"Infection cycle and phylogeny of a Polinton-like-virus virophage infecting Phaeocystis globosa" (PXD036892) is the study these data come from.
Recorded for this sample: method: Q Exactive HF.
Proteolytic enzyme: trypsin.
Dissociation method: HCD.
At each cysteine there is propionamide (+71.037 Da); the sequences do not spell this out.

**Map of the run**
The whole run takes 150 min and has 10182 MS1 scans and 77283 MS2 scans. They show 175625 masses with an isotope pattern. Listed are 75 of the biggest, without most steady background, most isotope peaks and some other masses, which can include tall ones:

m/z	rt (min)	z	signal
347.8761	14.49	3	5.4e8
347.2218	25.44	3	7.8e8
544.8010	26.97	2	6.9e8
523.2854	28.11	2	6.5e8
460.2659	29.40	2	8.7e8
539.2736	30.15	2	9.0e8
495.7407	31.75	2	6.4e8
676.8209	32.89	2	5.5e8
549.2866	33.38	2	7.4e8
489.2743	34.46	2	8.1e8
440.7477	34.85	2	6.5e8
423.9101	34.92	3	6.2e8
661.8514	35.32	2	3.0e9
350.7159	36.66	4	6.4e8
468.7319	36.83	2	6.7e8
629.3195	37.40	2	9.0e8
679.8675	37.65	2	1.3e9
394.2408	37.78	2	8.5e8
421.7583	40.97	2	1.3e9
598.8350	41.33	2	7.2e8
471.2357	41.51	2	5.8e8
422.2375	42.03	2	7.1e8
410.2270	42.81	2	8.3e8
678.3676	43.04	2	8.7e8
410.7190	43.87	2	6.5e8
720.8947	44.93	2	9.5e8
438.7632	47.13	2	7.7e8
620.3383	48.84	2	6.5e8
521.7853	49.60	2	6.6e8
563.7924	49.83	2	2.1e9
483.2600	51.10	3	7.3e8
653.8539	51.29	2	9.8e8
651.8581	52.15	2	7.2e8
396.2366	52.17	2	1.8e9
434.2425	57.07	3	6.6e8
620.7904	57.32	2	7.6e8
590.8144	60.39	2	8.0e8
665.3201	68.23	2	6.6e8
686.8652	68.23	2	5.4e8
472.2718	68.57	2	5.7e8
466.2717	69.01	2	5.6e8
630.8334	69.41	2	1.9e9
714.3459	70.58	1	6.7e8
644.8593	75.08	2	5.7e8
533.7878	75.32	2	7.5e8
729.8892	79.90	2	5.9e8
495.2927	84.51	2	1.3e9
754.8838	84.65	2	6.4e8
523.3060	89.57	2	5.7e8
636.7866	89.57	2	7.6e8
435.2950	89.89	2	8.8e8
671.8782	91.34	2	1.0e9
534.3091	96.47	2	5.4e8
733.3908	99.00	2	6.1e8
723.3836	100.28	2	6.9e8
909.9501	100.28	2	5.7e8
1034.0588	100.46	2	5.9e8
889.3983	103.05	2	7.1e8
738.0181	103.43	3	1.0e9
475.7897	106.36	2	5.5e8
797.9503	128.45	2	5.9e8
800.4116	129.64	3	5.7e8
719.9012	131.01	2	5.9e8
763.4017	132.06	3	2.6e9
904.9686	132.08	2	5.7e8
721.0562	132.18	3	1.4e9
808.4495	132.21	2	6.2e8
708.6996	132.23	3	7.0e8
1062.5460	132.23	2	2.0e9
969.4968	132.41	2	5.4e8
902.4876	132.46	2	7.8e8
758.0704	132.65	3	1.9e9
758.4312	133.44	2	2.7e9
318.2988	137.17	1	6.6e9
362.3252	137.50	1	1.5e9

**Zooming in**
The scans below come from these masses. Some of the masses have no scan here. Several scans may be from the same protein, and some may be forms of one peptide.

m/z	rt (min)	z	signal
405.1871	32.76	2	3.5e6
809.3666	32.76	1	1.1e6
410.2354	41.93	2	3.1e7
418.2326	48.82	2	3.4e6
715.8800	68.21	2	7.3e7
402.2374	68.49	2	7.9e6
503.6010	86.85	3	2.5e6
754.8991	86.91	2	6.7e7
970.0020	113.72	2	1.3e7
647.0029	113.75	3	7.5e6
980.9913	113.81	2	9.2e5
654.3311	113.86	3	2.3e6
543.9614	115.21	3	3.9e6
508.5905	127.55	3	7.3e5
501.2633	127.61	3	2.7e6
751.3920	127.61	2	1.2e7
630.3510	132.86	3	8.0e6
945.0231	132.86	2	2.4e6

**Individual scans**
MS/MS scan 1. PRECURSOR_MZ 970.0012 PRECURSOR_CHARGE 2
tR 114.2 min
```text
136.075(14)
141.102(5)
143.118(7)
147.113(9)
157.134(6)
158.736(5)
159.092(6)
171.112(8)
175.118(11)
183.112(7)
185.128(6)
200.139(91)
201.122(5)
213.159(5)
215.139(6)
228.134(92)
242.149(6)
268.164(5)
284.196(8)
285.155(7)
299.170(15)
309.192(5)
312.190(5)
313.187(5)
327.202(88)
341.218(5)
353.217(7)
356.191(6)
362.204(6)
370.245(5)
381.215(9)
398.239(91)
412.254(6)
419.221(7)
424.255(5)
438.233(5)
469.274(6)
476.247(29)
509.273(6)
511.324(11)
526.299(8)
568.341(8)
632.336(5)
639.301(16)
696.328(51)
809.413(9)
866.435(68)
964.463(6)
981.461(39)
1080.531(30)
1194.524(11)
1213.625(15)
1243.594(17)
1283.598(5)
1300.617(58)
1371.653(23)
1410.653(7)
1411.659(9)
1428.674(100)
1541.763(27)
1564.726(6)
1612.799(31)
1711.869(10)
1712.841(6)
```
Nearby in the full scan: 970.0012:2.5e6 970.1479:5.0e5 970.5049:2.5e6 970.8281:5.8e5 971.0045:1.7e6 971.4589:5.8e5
Assigned peaks: 147.113 -> y1+, 362.204 -> y3+, 419.221 -> y4+, 476.247 -> y5+, 639.301 -> y6+, 696.328 -> y7+, 809.413 -> y8+, 866.435 -> y9+, 981.461 -> y10+, 1080.531 -> y11+, 1243.594 -> y12+, 1300.617 -> y13+, 1371.653 -> y14+, 1428.674 -> y15+, 1541.763 -> y16+, 1612.799 -> y17+, 1711.869 -> y18+, 228.134 -> b2+, 327.202 -> b3+, 398.239 -> b4+, 511.324 -> b5+, 568.341 -> b6+, 1283.598 -> y13-NH3+, 1410.653 -> y15-H2O+, 1411.659 -> y15-NH3+, 309.192 -> b3-H2O+, 381.215 -> b4-NH3+, 200.139 -> a2+, 370.245 -> a4+, 143.118 -> internal-VA-CO, 157.134 -> internal-AI-CO, 171.112 -> internal-VA, 185.128 -> internal-AI, 213.159 -> internal-IV, 242.149 -> internal-AIG, 284.196 -> internal-IVA, 299.170 -> internal-IGAG, 313.187 -> internal-AIGA, 341.218 -> internal-VAIG, 136.075 -> immonium Y
Likeliest peptide: NIVAIGAGYVDGLGYGGNTK
Confidence in the match: firm, 99%
Protein: Glycerol-3-phosphate dehydrogenase [NAD(+)] (PANT1444_LOCUS19592, A0A7S0I2A4, Phaeocystis antarctica)

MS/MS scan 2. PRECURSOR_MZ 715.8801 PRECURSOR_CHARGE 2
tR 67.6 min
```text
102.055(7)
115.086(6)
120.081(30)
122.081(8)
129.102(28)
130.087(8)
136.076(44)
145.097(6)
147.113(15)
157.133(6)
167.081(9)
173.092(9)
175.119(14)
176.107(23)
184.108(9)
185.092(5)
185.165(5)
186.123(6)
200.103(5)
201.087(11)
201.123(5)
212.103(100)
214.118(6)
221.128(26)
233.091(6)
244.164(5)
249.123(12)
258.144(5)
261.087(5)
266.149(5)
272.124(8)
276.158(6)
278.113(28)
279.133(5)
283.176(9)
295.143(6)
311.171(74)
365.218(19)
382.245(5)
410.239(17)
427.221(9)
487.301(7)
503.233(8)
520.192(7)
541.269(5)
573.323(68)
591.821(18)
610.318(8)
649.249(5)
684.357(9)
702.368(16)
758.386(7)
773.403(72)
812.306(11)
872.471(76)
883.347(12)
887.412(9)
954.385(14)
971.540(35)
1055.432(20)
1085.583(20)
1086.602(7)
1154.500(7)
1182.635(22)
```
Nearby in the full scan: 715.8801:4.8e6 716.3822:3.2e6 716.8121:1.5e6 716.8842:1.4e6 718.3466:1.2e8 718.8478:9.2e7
Assigned peaks: 147.113 -> y1+, 276.158 -> y2+, 573.323 -> y5+, 702.368 -> y6+, 773.403 -> y7+, 872.471 -> y8+, 971.540 -> y9+, 1085.583 -> y10+, 1182.635 -> y11+, 591.821 -> y11++, 249.123 -> b2+, 129.102 -> y1-H2O+, 130.087 -> y1-NH3+, 258.144 -> y2-H2O+, 684.357 -> y6-H2O+, 221.128 -> a2+, 167.081 -> internal-PS-H2O, 173.092 -> internal-AE-CO, 184.108 -> internal-PN-CO, 185.092 -> internal-PS, 186.123 -> internal-NV-CO, 201.087 -> internal-AE, 201.123 -> internal-SL, 212.103 -> internal-PN, 214.118 -> internal-NV, 311.171 -> internal-PNV, 410.239 -> internal-PNVV, 427.221 -> internal-EPSL, 610.318 -> internal-PNVVAE, 102.055 -> immonium E, 120.081 -> immonium F
Likeliest peptide: FTPNVVAEPSLEK
Confidence in the match: firm, 99%
Protein: Glycerol-3-phosphate dehydrogenase [NAD(+)] (PANT1444_LOCUS19592, A0A7S0I2A4, Phaeocystis antarctica)

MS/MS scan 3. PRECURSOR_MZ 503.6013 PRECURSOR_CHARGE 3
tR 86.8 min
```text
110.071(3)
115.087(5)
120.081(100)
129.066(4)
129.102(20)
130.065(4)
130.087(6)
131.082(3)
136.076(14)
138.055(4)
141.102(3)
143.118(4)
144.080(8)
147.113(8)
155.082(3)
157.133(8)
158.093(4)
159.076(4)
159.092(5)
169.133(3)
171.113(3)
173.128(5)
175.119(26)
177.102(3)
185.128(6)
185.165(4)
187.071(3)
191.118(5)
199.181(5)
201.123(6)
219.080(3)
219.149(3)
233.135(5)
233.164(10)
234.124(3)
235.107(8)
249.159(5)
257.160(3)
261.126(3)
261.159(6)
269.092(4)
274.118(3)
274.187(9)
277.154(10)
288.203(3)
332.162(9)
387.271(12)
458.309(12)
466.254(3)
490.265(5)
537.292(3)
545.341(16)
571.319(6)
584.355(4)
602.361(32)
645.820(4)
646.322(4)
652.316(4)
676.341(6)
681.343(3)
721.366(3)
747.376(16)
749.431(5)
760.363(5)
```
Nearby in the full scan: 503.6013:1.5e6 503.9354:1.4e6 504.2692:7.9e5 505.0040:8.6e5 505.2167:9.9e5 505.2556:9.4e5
Assigned peaks: 175.119 -> y1+, 274.187 -> y2+, 387.271 -> y3+, 458.309 -> y4+, 545.341 -> y5+, 602.361 -> y6+, 749.431 -> y7+, 185.128 -> b2+, 332.162 -> b3+, 646.322 -> b7+, 760.363 -> b8+, 158.093 -> y1-NH3+, 257.160 -> y2-NH3+, 584.355 -> y6-H2O+, 157.133 -> a2+, 131.082 -> internal-SA-CO, 143.118 -> internal-IG-CO, 159.076 -> internal-SA, 171.113 -> internal-IG, 219.080 -> internal-AM[Oxidation], 261.126 -> internal-M[Oxidation]I, 120.081 -> immonium F
Likeliest peptide: IAM[Oxidation]IGSGNFGSALVR
Confidence in the match: firm, 99%
Protein: Glycerol-3-phosphate dehydrogenase [NAD(+)] (PANT1444_LOCUS19592, A0A7S0I2A4, Phaeocystis antarctica)

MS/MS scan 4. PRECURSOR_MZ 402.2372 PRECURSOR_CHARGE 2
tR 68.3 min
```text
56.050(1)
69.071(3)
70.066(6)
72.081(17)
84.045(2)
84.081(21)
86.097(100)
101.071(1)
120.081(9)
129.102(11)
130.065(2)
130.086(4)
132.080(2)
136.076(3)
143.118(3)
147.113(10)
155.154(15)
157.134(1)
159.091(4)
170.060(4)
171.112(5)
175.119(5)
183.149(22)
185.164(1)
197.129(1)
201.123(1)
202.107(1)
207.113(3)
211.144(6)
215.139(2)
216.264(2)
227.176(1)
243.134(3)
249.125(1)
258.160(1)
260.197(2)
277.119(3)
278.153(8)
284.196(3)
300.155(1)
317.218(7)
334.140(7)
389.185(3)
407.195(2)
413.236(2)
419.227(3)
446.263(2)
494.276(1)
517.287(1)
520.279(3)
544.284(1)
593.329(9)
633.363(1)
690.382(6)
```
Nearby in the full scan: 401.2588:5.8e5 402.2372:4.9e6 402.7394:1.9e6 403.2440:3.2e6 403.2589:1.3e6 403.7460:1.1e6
Assigned peaks: 147.113 -> y1+, 278.153 -> y2+, 407.195 -> y3+, 520.279 -> y4+, 633.363 -> y5+, 690.382 -> y6+, 171.112 -> b2+, 284.196 -> b3+, 129.102 -> y1-H2O+, 130.086 -> y1-NH3+, 389.185 -> y3-H2O+, 143.118 -> a2+, 215.139 -> internal-LE-CO, 227.176 -> internal-LL, 243.134 -> internal-LE, 413.236 -> internal-GLLE, 84.045 -> immonium E-H2O, 84.081 -> immonium K-NH3, 86.097 -> immonium L/I
Likeliest peptide: IGLLEMK
Confidence in the match: firm, 99%
Protein: Glycerol-3-phosphate dehydrogenase [NAD(+)] (PANT1444_LOCUS19592, A0A7S0I2A4, Phaeocystis antarctica)

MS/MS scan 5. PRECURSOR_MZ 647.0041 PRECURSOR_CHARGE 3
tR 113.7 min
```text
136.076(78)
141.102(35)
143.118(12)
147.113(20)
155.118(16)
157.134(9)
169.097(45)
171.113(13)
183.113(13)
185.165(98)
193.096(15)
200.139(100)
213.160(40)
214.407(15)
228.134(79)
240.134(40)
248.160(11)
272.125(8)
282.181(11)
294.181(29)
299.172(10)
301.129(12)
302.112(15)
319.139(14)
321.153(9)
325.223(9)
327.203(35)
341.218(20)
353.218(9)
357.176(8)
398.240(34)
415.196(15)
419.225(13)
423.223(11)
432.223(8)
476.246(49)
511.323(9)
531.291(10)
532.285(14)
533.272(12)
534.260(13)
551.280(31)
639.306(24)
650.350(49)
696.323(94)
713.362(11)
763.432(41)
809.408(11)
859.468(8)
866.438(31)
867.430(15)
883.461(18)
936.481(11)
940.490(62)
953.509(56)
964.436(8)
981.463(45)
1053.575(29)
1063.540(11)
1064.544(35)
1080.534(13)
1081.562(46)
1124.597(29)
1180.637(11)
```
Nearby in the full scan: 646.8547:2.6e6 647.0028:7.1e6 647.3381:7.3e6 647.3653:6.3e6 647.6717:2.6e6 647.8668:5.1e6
The same neutral mass as scan 1, in a different charge state. The peaks in common include that scan's y1+, y4+, y5+, y6+, y8+, y9+, y10+ and y11+.
Assigned peaks: 147.113 -> y1+, 248.160 -> y2+, 419.225 -> y4+, 476.246 -> y5+, 639.306 -> y6+, 809.408 -> y8+, 866.438 -> y9+, 981.463 -> y10+, 1080.534 -> y11+, 228.134 -> b2+, 327.203 -> b3+, 398.240 -> b4+, 511.323 -> b5+, 859.468 -> b9+, 964.436 -> y10-NH3+, 200.139 -> a2+, 272.125 -> internal-VDG, 299.172 -> internal-IGAG, 341.218 -> internal-VAIG, 136.076 -> immonium Y
Likeliest peptide: NIVAIGAGYVDGLGYGGNTK
Confidence in the match: firm, 99%
Protein: Glycerol-3-phosphate dehydrogenase [NAD(+)] (PANT1444_LOCUS19592, A0A7S0I2A4, Phaeocystis antarctica)

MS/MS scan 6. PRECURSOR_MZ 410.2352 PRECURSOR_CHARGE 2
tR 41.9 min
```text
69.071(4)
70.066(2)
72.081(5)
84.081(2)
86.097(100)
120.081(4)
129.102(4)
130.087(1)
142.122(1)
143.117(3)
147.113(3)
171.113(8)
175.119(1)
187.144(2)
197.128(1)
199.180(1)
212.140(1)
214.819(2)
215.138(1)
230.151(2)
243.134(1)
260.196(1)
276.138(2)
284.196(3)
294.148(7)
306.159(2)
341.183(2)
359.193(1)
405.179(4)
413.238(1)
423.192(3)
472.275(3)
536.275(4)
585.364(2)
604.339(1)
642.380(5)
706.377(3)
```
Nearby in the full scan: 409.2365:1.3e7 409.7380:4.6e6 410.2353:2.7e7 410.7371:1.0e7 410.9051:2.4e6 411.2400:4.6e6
Compared with scan 4, the neutral mass is about 16.00 Da heavier. Recurring here: scan 4's b2+, b3+ and y1+. Moved by the same mass: that scan's y2+ to 294.148, y3+ to 423.192, y4+ to 536.275, y6+ to 706.377.
Assigned peaks: 147.113 -> y1+, 294.148 -> y2+, 423.192 -> y3+, 536.275 -> y4+, 706.377 -> y6+, 171.113 -> b2+, 284.196 -> b3+, 129.102 -> y1-H2O+, 130.087 -> y1-NH3+, 230.151 -> y2-CH4SO+, 276.138 -> y2-H2O+, 359.193 -> y3-CH4SO+, 405.179 -> y3-H2O+, 472.275 -> y4-CH4SO+, 585.364 -> y5-CH4SO+, 642.380 -> y6-CH4SO+, 143.117 -> a2+, 215.138 -> internal-LE-CO, 243.134 -> internal-LE, 413.238 -> internal-GLLE, 84.081 -> immonium K-NH3, 86.097 -> immonium L/I
Likeliest peptide: IGLLEM[Oxidation]K
Confidence in the match: firm, 99%
Protein: Glycerol-3-phosphate dehydrogenase [NAD(+)] (PANT1444_LOCUS19592, A0A7S0I2A4, Phaeocystis antarctica)

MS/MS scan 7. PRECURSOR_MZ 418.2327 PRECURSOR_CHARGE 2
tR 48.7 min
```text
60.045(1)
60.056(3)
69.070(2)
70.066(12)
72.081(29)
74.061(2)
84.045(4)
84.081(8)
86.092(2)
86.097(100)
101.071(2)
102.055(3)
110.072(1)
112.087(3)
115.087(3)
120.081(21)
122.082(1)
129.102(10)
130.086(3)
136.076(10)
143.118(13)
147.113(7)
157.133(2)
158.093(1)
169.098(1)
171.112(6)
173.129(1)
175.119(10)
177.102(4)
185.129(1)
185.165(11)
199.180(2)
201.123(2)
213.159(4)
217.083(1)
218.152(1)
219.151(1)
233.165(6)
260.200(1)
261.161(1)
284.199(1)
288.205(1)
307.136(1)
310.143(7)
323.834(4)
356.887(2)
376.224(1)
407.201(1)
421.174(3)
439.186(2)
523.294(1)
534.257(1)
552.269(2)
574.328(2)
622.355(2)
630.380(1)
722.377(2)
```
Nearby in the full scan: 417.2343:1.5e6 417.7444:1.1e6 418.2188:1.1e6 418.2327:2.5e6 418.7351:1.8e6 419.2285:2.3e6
Against scan 4, the neutral mass is about 31.99 Da heavier. The peaks in common include scan 4's b2+, b3+ and y1+. Moved by the same mass: scan 4's y2+ to 310.143, y3+ to 439.186, y4+ to 552.269, y6+ to 722.377.
Assigned peaks: 147.113 -> y1+, 310.143 -> y2+, 439.186 -> y3+, 552.269 -> y4+, 722.377 -> y6+, 171.112 -> b2+, 284.199 -> b3+, 129.102 -> y1-H2O+, 130.086 -> y1-NH3+, 421.174 -> y3-H2O+, 534.257 -> y4-H2O+, 143.118 -> a2+, 84.045 -> immonium E-H2O, 84.081 -> immonium K-NH3, 86.097 -> immonium L/I, 102.055 -> immonium E
Likeliest peptide: IGLLEM[Dioxidation]K
Confidence in the match: fair, 75%
Protein: Glycerol-3-phosphate dehydrogenase [NAD(+)] (PANT1444_LOCUS19592, A0A7S0I2A4, Phaeocystis antarctica), if the peptide is right

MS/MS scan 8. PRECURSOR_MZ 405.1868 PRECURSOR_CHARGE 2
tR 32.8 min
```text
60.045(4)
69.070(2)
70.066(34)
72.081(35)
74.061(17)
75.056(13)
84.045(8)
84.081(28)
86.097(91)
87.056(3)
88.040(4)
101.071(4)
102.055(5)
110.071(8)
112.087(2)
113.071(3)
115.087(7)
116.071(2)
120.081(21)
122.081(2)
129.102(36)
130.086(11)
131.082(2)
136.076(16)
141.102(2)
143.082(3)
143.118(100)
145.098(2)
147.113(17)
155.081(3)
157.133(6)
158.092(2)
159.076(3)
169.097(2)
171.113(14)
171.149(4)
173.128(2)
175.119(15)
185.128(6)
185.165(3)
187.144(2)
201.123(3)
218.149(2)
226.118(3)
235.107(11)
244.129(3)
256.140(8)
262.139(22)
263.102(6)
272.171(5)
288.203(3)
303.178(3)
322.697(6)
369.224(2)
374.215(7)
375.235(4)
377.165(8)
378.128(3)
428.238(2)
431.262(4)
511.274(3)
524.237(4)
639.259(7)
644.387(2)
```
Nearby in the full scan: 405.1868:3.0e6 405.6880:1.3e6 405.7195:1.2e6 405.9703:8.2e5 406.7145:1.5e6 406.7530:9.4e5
Assigned peaks: 147.113 -> y1+, 262.139 -> y2+, 377.165 -> y3+, 524.237 -> y4+, 639.259 -> y5+, 171.113 -> b2+, 129.102 -> y1-H2O+, 130.086 -> y1-NH3+, 244.129 -> y2-H2O+, 143.118 -> a2+, 235.107 -> internal-DF-CO, 263.102 -> internal-DF, 378.128 -> internal-DFD, 84.081 -> immonium K-NH3, 86.097 -> immonium L/I, 88.040 -> immonium D, 120.081 -> immonium F
Likeliest peptide: GIDFDDK
Confidence in the match: firm, 99%
Protein: Glycerol-3-phosphate dehydrogenase [NAD(+)] (PANT1444_LOCUS19592, A0A7S0I2A4, Phaeocystis antarctica)

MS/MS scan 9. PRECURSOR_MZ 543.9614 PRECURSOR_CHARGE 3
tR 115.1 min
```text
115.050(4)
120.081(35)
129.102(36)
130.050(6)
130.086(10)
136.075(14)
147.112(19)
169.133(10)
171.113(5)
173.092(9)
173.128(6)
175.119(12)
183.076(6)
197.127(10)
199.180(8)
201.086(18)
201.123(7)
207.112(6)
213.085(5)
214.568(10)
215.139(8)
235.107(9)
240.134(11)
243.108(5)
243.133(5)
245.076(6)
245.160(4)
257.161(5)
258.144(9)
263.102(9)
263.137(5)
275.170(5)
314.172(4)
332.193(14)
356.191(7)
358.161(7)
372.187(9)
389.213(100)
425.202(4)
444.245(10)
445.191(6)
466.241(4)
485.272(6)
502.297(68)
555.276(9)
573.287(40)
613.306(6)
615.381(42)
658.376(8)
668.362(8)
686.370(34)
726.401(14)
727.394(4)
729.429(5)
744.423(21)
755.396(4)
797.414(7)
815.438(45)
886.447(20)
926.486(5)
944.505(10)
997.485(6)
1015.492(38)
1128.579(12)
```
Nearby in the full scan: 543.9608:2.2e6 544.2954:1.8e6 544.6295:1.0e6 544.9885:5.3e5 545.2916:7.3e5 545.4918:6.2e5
Assigned peaks: 147.112 -> y1+, 275.170 -> y2+, 332.193 -> y3+, 389.213 -> y4+, 502.297 -> y5+, 615.381 -> y6+, 744.423 -> y7+, 944.505 -> y9+, 444.245 -> b4+, 573.287 -> b5+, 686.370 -> b6+, 886.447 -> b8+, 1015.492 -> b9+, 1128.579 -> b10+, 129.102 -> y1-H2O+, 130.086 -> y1-NH3+, 257.161 -> y2-H2O+, 258.144 -> y2-NH3+, 372.187 -> y4-NH3+, 485.272 -> y5-NH3+, 727.394 -> y7-NH3+, 926.486 -> y9-H2O+, 555.276 -> b5-H2O+, 668.362 -> b6-H2O+, 997.485 -> b9-H2O+, 658.376 -> a6+, 815.438 -> p++, 115.050 -> internal-GG, 171.113 -> internal-LG, 173.092 -> internal-EA-CO, 173.128 -> internal-SL-CO, 183.076 -> internal-EA-H2O, 201.086 -> internal-EA, 201.123 -> internal-SL, 215.139 -> internal-EI-CO, 243.108 -> internal-GGQ, 243.133 -> internal-EI, 245.076 -> internal-DE, 314.172 -> internal-IEA, 356.191 -> internal-LGGQ, 358.161 -> internal-LDE, 445.191 -> internal-SLDE
Likeliest peptide: KSLDEIEAELLGGQK
Confidence in the match: firm, 99%
Protein: Glycerol-3-phosphate dehydrogenase [NAD(+)] (PANT1444_LOCUS19592, A0A7S0I2A4, Phaeocystis antarctica)

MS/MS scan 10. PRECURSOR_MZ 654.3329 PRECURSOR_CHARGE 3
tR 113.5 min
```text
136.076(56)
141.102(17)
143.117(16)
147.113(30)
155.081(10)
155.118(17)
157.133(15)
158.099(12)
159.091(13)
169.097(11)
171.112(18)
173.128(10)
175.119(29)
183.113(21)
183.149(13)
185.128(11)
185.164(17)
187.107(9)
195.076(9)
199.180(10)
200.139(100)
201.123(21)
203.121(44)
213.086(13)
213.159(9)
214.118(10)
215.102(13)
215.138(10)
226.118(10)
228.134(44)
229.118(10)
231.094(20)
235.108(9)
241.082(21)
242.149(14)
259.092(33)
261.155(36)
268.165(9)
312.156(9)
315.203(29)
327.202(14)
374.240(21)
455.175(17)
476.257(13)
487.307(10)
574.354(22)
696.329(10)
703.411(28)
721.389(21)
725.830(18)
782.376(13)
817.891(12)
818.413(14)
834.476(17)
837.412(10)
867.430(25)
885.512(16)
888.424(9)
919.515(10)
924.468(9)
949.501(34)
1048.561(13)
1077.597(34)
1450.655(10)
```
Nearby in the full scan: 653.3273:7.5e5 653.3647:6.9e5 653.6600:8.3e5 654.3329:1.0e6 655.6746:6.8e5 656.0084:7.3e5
Assigned peaks: 147.113 -> y1+, 696.329 -> y7+, 1450.655 -> y15+, 725.830 -> y15++, 782.376 -> y16++, 817.891 -> y17++, 867.430 -> y18++, 228.134 -> b2+, 327.202 -> b3+, 200.139 -> a2+, 242.149 -> internal-AIG, 136.076 -> immonium Y
Likeliest peptide: NIVAIGAGYVDGLGYGGNTK with a sodium ion in place of a proton (+21.982 Da) (unlocalised)
Confidence in the match: speculative, 35%
Protein: Glycerol-3-phosphate dehydrogenase [NAD(+)] (PANT1444_LOCUS19592, A0A7S0I2A4, Phaeocystis antarctica), if the peptide is right

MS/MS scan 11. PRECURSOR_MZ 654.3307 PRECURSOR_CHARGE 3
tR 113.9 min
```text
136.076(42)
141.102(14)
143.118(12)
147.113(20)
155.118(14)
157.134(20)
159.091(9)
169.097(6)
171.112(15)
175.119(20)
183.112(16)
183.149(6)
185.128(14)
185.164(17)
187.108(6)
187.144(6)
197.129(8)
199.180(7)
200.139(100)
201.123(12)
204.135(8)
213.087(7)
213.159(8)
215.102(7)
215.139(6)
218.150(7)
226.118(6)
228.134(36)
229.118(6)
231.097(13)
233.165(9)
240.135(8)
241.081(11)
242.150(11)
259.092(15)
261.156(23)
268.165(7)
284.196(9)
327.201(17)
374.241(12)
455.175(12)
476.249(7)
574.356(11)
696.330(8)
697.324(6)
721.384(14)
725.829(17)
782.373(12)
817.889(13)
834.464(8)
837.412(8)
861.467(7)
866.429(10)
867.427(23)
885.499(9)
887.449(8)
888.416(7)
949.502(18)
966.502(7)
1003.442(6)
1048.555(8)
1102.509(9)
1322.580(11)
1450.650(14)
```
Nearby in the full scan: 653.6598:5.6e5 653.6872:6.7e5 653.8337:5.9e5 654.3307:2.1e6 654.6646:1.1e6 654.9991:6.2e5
Compared with scan 5, the neutral mass is about 21.98 Da heavier. Recurring here: that scan's b2+, b3+, y1+, y5+ and y9+. Shifted by that mass: scan 5's y10+ to 1003.442, y11+ to 1102.509.
Assigned peaks: 147.113 -> y1+, 476.249 -> y5+, 696.330 -> y7+, 866.429 -> y9+, 1003.442 -> y10+, 1102.509 -> y11+, 1322.580 -> y13+, 697.324 -> y14++, 1450.650 -> y15+, 725.829 -> y15++, 782.373 -> y16++, 817.889 -> y17++, 867.427 -> y18++, 228.134 -> b2+, 327.201 -> b3+, 200.139 -> a2+, 143.118 -> internal-VA-CO, 157.134 -> internal-AI-CO, 171.112 -> internal-VA, 185.128 -> internal-AI, 185.164 -> internal-IV-CO, 213.159 -> internal-IV, 242.150 -> internal-AIG, 284.196 -> internal-IVA, 136.076 -> immonium Y
Likeliest peptide: NIVAIGAGYVDGLGYGGNTK, carrying a sodium ion in place of a proton (+21.982 Da) at an undetermined site
Confidence in the match: good, 90%
Protein: Glycerol-3-phosphate dehydrogenase [NAD(+)] (PANT1444_LOCUS19592, A0A7S0I2A4, Phaeocystis antarctica)

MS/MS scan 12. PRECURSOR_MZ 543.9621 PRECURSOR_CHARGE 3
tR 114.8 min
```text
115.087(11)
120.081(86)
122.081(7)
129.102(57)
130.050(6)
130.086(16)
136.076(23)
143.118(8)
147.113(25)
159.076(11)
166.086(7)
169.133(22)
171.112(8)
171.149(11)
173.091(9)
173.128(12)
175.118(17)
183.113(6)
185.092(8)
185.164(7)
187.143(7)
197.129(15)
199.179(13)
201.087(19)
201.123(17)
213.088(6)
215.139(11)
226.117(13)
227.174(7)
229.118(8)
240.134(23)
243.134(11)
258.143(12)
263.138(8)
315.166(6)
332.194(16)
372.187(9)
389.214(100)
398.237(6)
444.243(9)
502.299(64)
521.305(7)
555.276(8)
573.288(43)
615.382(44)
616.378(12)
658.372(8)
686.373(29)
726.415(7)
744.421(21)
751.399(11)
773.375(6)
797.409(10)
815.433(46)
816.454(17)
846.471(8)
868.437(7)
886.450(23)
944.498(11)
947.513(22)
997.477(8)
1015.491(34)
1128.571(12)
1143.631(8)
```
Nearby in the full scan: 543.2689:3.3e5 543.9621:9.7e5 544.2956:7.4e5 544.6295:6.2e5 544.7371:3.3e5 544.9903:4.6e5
Same precursor as scan 9 and at about the same time. The peaks in common include scan 9's b10+, y1+, y3+, y4+, y5+, y6+, y7+ and y9+.
Assigned peaks: 147.113 -> y1+, 332.194 -> y3+, 389.214 -> y4+, 502.299 -> y5+, 615.382 -> y6+, 744.421 -> y7+, 944.498 -> y9+, 751.399 -> y14++, 444.243 -> b4+, 573.288 -> b5+, 686.373 -> b6+, 886.450 -> b8+, 1015.491 -> b9+, 1128.571 -> b10+, 129.102 -> y1-H2O+, 130.086 -> y1-NH3+, 258.143 -> y2-NH3+, 315.166 -> y3-NH3+, 372.187 -> y4-NH3+, 726.415 -> y7-H2O+, 555.276 -> b5-H2O+, 797.409 -> b7-H2O+, 868.437 -> b8-H2O+, 997.477 -> b9-H2O+, 658.372 -> a6+, 815.433 -> p++, 143.118 -> internal-LG-CO, 171.112 -> internal-LG, 173.091 -> internal-EA-CO, 173.128 -> internal-SL-CO, 183.113 -> internal-SL-H2O, 199.179 -> internal-LL-CO, 201.087 -> internal-EA, 201.123 -> internal-SL, 215.139 -> internal-EI-CO, 227.174 -> internal-LL, 229.118 -> internal-LD, 243.134 -> internal-EI
Likeliest peptide: KSLDEIEAELLGGQK
Confidence in the match: firm, 99%
Protein: Glycerol-3-phosphate dehydrogenase [NAD(+)] (PANT1444_LOCUS19592, A0A7S0I2A4, Phaeocystis antarctica)

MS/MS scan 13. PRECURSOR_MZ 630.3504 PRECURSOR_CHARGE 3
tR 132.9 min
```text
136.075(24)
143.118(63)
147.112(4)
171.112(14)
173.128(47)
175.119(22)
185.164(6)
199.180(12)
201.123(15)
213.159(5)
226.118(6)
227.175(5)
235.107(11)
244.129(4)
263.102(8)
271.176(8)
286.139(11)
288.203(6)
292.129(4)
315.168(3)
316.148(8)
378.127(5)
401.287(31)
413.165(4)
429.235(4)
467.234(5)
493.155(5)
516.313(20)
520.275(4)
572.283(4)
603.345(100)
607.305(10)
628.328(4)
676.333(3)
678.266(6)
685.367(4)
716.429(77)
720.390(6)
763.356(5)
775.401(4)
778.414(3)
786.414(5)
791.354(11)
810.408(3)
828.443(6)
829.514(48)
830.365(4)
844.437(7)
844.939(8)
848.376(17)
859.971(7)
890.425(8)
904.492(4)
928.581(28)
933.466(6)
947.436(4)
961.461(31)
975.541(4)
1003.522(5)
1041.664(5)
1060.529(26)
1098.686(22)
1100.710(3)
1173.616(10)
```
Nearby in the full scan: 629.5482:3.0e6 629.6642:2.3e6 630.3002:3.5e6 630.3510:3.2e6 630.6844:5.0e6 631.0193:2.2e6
Assigned peaks: 175.119 -> y1+, 288.203 -> y2+, 401.287 -> y3+, 516.313 -> y4+, 603.345 -> y5+, 716.429 -> y6+, 829.514 -> y7+, 928.581 -> y8+, 1041.664 -> y9+, 1098.686 -> y10+, 859.971 -> y15++, 171.112 -> b2+, 286.139 -> b3+, 791.354 -> b7+, 848.376 -> b8+, 961.461 -> b9+, 1060.529 -> b10+, 1173.616 -> b11+, 271.176 -> y2-NH3+, 830.365 -> b8-H2O+, 143.118 -> a2+, 763.356 -> a7+, 933.466 -> a9+, 173.128 -> internal-IS-CO, 185.164 -> internal-IV-CO, 199.180 -> internal-LI-CO, 201.123 -> internal-IS, 213.159 -> internal-IV, 227.175 -> internal-LI, 235.107 -> internal-DF-CO, 244.129 -> internal-DK, 263.102 -> internal-DF, 316.148 -> internal-ISD, 378.127 -> internal-DFD, 429.235 -> internal-LISD, 493.155 -> internal-DFDD
Likeliest peptide: GIDFDDKGIVLISDIIR
Confidence in the match: firm, 99%
Protein: Glycerol-3-phosphate dehydrogenase [NAD(+)] (PANT1444_LOCUS19592, A0A7S0I2A4, Phaeocystis antarctica)

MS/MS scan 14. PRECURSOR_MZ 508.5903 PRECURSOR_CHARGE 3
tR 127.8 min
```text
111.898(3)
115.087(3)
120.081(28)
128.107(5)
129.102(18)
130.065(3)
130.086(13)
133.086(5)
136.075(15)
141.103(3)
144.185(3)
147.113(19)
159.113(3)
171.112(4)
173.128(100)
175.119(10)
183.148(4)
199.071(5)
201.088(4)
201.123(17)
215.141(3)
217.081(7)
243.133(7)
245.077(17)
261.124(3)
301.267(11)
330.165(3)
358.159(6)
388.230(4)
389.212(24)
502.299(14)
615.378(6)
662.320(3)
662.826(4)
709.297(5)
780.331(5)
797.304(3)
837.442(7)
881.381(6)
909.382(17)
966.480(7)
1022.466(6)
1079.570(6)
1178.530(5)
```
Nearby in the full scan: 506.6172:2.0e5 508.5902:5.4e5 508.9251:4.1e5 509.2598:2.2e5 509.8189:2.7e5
Against scan 9, this peptide measures about 106.11 Da lighter. Shared peaks include scan 9's y1+, y4+, y5+ and y6+. Shifted by that mass: that scan's b8+ to 780.331 (b7+ here), b9+ to 909.382 (b8+ here), b10+ to 1022.466 (b9+ here).
Assigned peaks: 147.113 -> y1+, 389.212 -> y4+, 502.299 -> y5+, 615.378 -> y6+, 966.480 -> y9+, 1079.570 -> y10+, 662.320 -> y12++, 201.123 -> b2+, 709.297 -> b6+, 780.331 -> b7+, 909.382 -> b8+, 1022.466 -> b9+, 129.102 -> y1-H2O+, 130.086 -> y1-NH3+, 173.128 -> a2+, 881.381 -> a8+, 171.112 -> internal-LG, 201.088 -> internal-AE, 217.081 -> internal-DE-CO, 243.133 -> internal-EI, 245.077 -> internal-DE, 358.159 -> internal-LDE, 662.826 -> y12++ 13C
Likeliest peptide: SLDEIEAELLGGQK with a sodium ion in place of a proton (+21.982 Da); the site is not settled
Confidence in the match: good, 90%
Protein: Glycerol-3-phosphate dehydrogenase [NAD(+)] (PANT1444_LOCUS19592, A0A7S0I2A4, Phaeocystis antarctica)

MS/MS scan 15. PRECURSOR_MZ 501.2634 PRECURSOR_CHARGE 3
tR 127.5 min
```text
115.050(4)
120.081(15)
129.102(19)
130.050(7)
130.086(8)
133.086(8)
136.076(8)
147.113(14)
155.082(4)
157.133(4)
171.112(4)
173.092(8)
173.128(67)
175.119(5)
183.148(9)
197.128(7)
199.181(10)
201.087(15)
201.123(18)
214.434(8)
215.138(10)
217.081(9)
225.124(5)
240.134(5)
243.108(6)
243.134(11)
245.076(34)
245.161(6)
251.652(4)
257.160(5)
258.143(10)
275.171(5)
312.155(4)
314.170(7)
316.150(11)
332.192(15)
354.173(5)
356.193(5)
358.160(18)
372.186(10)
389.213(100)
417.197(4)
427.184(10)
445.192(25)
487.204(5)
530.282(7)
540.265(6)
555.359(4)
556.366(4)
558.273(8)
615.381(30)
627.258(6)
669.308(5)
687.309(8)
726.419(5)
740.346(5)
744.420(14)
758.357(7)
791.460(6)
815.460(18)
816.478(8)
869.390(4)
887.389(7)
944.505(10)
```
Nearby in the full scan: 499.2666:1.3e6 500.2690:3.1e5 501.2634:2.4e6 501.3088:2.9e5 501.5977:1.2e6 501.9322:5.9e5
Compared with scan 14, this peptide measures about 21.98 Da lighter. The peaks in common include that scan's b2+, y1+, y4+ and y6+. Shifted by that mass: scan 14's b6+ to 687.309, b7+ to 758.357, b8+ to 887.389, y9+ to 944.505.
Assigned peaks: 147.113 -> y1+, 275.171 -> y2+, 332.192 -> y3+, 389.213 -> y4+, 251.652 -> y5++, 615.381 -> y6+, 744.420 -> y7+, 815.460 -> y8+, 944.505 -> y9+, 201.123 -> b2+, 316.150 -> b3+, 445.192 -> b4+, 558.273 -> b5+, 687.309 -> b6+, 758.357 -> b7+, 887.389 -> b8+, 129.102 -> y1-H2O+, 130.086 -> y1-NH3+, 257.160 -> y2-H2O+, 258.143 -> y2-NH3+, 372.186 -> y4-NH3+, 726.419 -> y7-H2O+, 427.184 -> b4-H2O+, 540.265 -> b5-H2O+, 669.308 -> b6-H2O+, 740.346 -> b7-H2O+, 869.390 -> b8-H2O+, 173.128 -> a2+, 417.197 -> a4+, 530.282 -> a5+, 115.050 -> internal-GG, 171.112 -> internal-LG, 173.092 -> internal-EA-CO, 201.087 -> internal-EA, 215.138 -> internal-EI-CO, 217.081 -> internal-DE-CO, 225.124 -> internal-EI-H2O, 243.108 -> internal-GGQ, 243.134 -> internal-EI, 245.076 -> internal-DE, 314.170 -> internal-IEA, 356.193 -> internal-LGGQ, 358.160 -> internal-LDE, 487.204 -> internal-DEIE
Likeliest peptide: SLDEIEAELLGGQK
Confidence in the match: firm, 99%
Protein: Glycerol-3-phosphate dehydrogenase [NAD(+)] (PANT1444_LOCUS19592, A0A7S0I2A4, Phaeocystis antarctica)

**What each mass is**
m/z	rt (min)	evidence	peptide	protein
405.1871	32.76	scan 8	GIDFDDK	Glycerol-3-phosphate dehydrogenase [NAD(+)] (A0A7S0I2A4)
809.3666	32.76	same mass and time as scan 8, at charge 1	GIDFDDK	Glycerol-3-phosphate dehydrogenase [NAD(+)] (A0A7S0I2A4)
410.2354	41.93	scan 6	IGLLEM[Oxidation]K	Glycerol-3-phosphate dehydrogenase [NAD(+)] (A0A7S0I2A4)
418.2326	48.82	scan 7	IGLLEM[Dioxidation]K (uncertain)	Glycerol-3-phosphate dehydrogenase [NAD(+)] (A0A7S0I2A4), if the peptide is right
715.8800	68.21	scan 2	FTPNVVAEPSLEK	Glycerol-3-phosphate dehydrogenase [NAD(+)] (A0A7S0I2A4)
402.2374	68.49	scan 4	IGLLEMK	Glycerol-3-phosphate dehydrogenase [NAD(+)] (A0A7S0I2A4)
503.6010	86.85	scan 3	IAM[Oxidation]IGSGNFGSALVR	Glycerol-3-phosphate dehydrogenase [NAD(+)] (A0A7S0I2A4)
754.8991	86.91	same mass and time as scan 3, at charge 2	IAM[Oxidation]IGSGNFGSALVR	Glycerol-3-phosphate dehydrogenase [NAD(+)] (A0A7S0I2A4)
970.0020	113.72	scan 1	NIVAIGAGYVDGLGYGGNTK	Glycerol-3-phosphate dehydrogenase [NAD(+)] (A0A7S0I2A4)
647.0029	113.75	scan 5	NIVAIGAGYVDGLGYGGNTK	Glycerol-3-phosphate dehydrogenase [NAD(+)] (A0A7S0I2A4)
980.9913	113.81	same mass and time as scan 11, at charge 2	NIVAIGAGYVDGLGYGGNTK, carrying a sodium ion in place of a proton (+21.982 Da) at an undetermined site	Glycerol-3-phosphate dehydrogenase [NAD(+)] (A0A7S0I2A4)
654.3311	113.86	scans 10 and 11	NIVAIGAGYVDGLGYGGNTK with a sodium ion in place of a proton (+21.982 Da); the site is not settled	Glycerol-3-phosphate dehydrogenase [NAD(+)] (A0A7S0I2A4)
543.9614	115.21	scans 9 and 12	KSLDEIEAELLGGQK	Glycerol-3-phosphate dehydrogenase [NAD(+)] (A0A7S0I2A4)
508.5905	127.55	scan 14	SLDEIEAELLGGQK with a sodium ion in place of a proton (+21.982 Da) (unlocalised)	Glycerol-3-phosphate dehydrogenase [NAD(+)] (A0A7S0I2A4)
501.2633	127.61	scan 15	SLDEIEAELLGGQK	Glycerol-3-phosphate dehydrogenase [NAD(+)] (A0A7S0I2A4)
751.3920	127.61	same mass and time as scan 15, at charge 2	SLDEIEAELLGGQK	Glycerol-3-phosphate dehydrogenase [NAD(+)] (A0A7S0I2A4)
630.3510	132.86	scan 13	GIDFDDKGIVLISDIIR	Glycerol-3-phosphate dehydrogenase [NAD(+)] (A0A7S0I2A4)
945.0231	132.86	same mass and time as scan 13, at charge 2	GIDFDDKGIVLISDIIR	Glycerol-3-phosphate dehydrogenase [NAD(+)] (A0A7S0I2A4)

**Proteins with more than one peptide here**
- Scans 1, 2, 3, 4, 5, 6, 8, 9, 11, 12, 13, 14 and 15: 8 peptides of Glycerol-3-phosphate dehydrogenase [NAD(+)] (PANT1444_LOCUS19592, A0A7S0I2A4, Phaeocystis antarctica). These scans cover residues 24-38, 87-99, 139-155, 223-242, 248-254 and 301-315 of its 343 residues. Scans 7 and 10 may belong here too.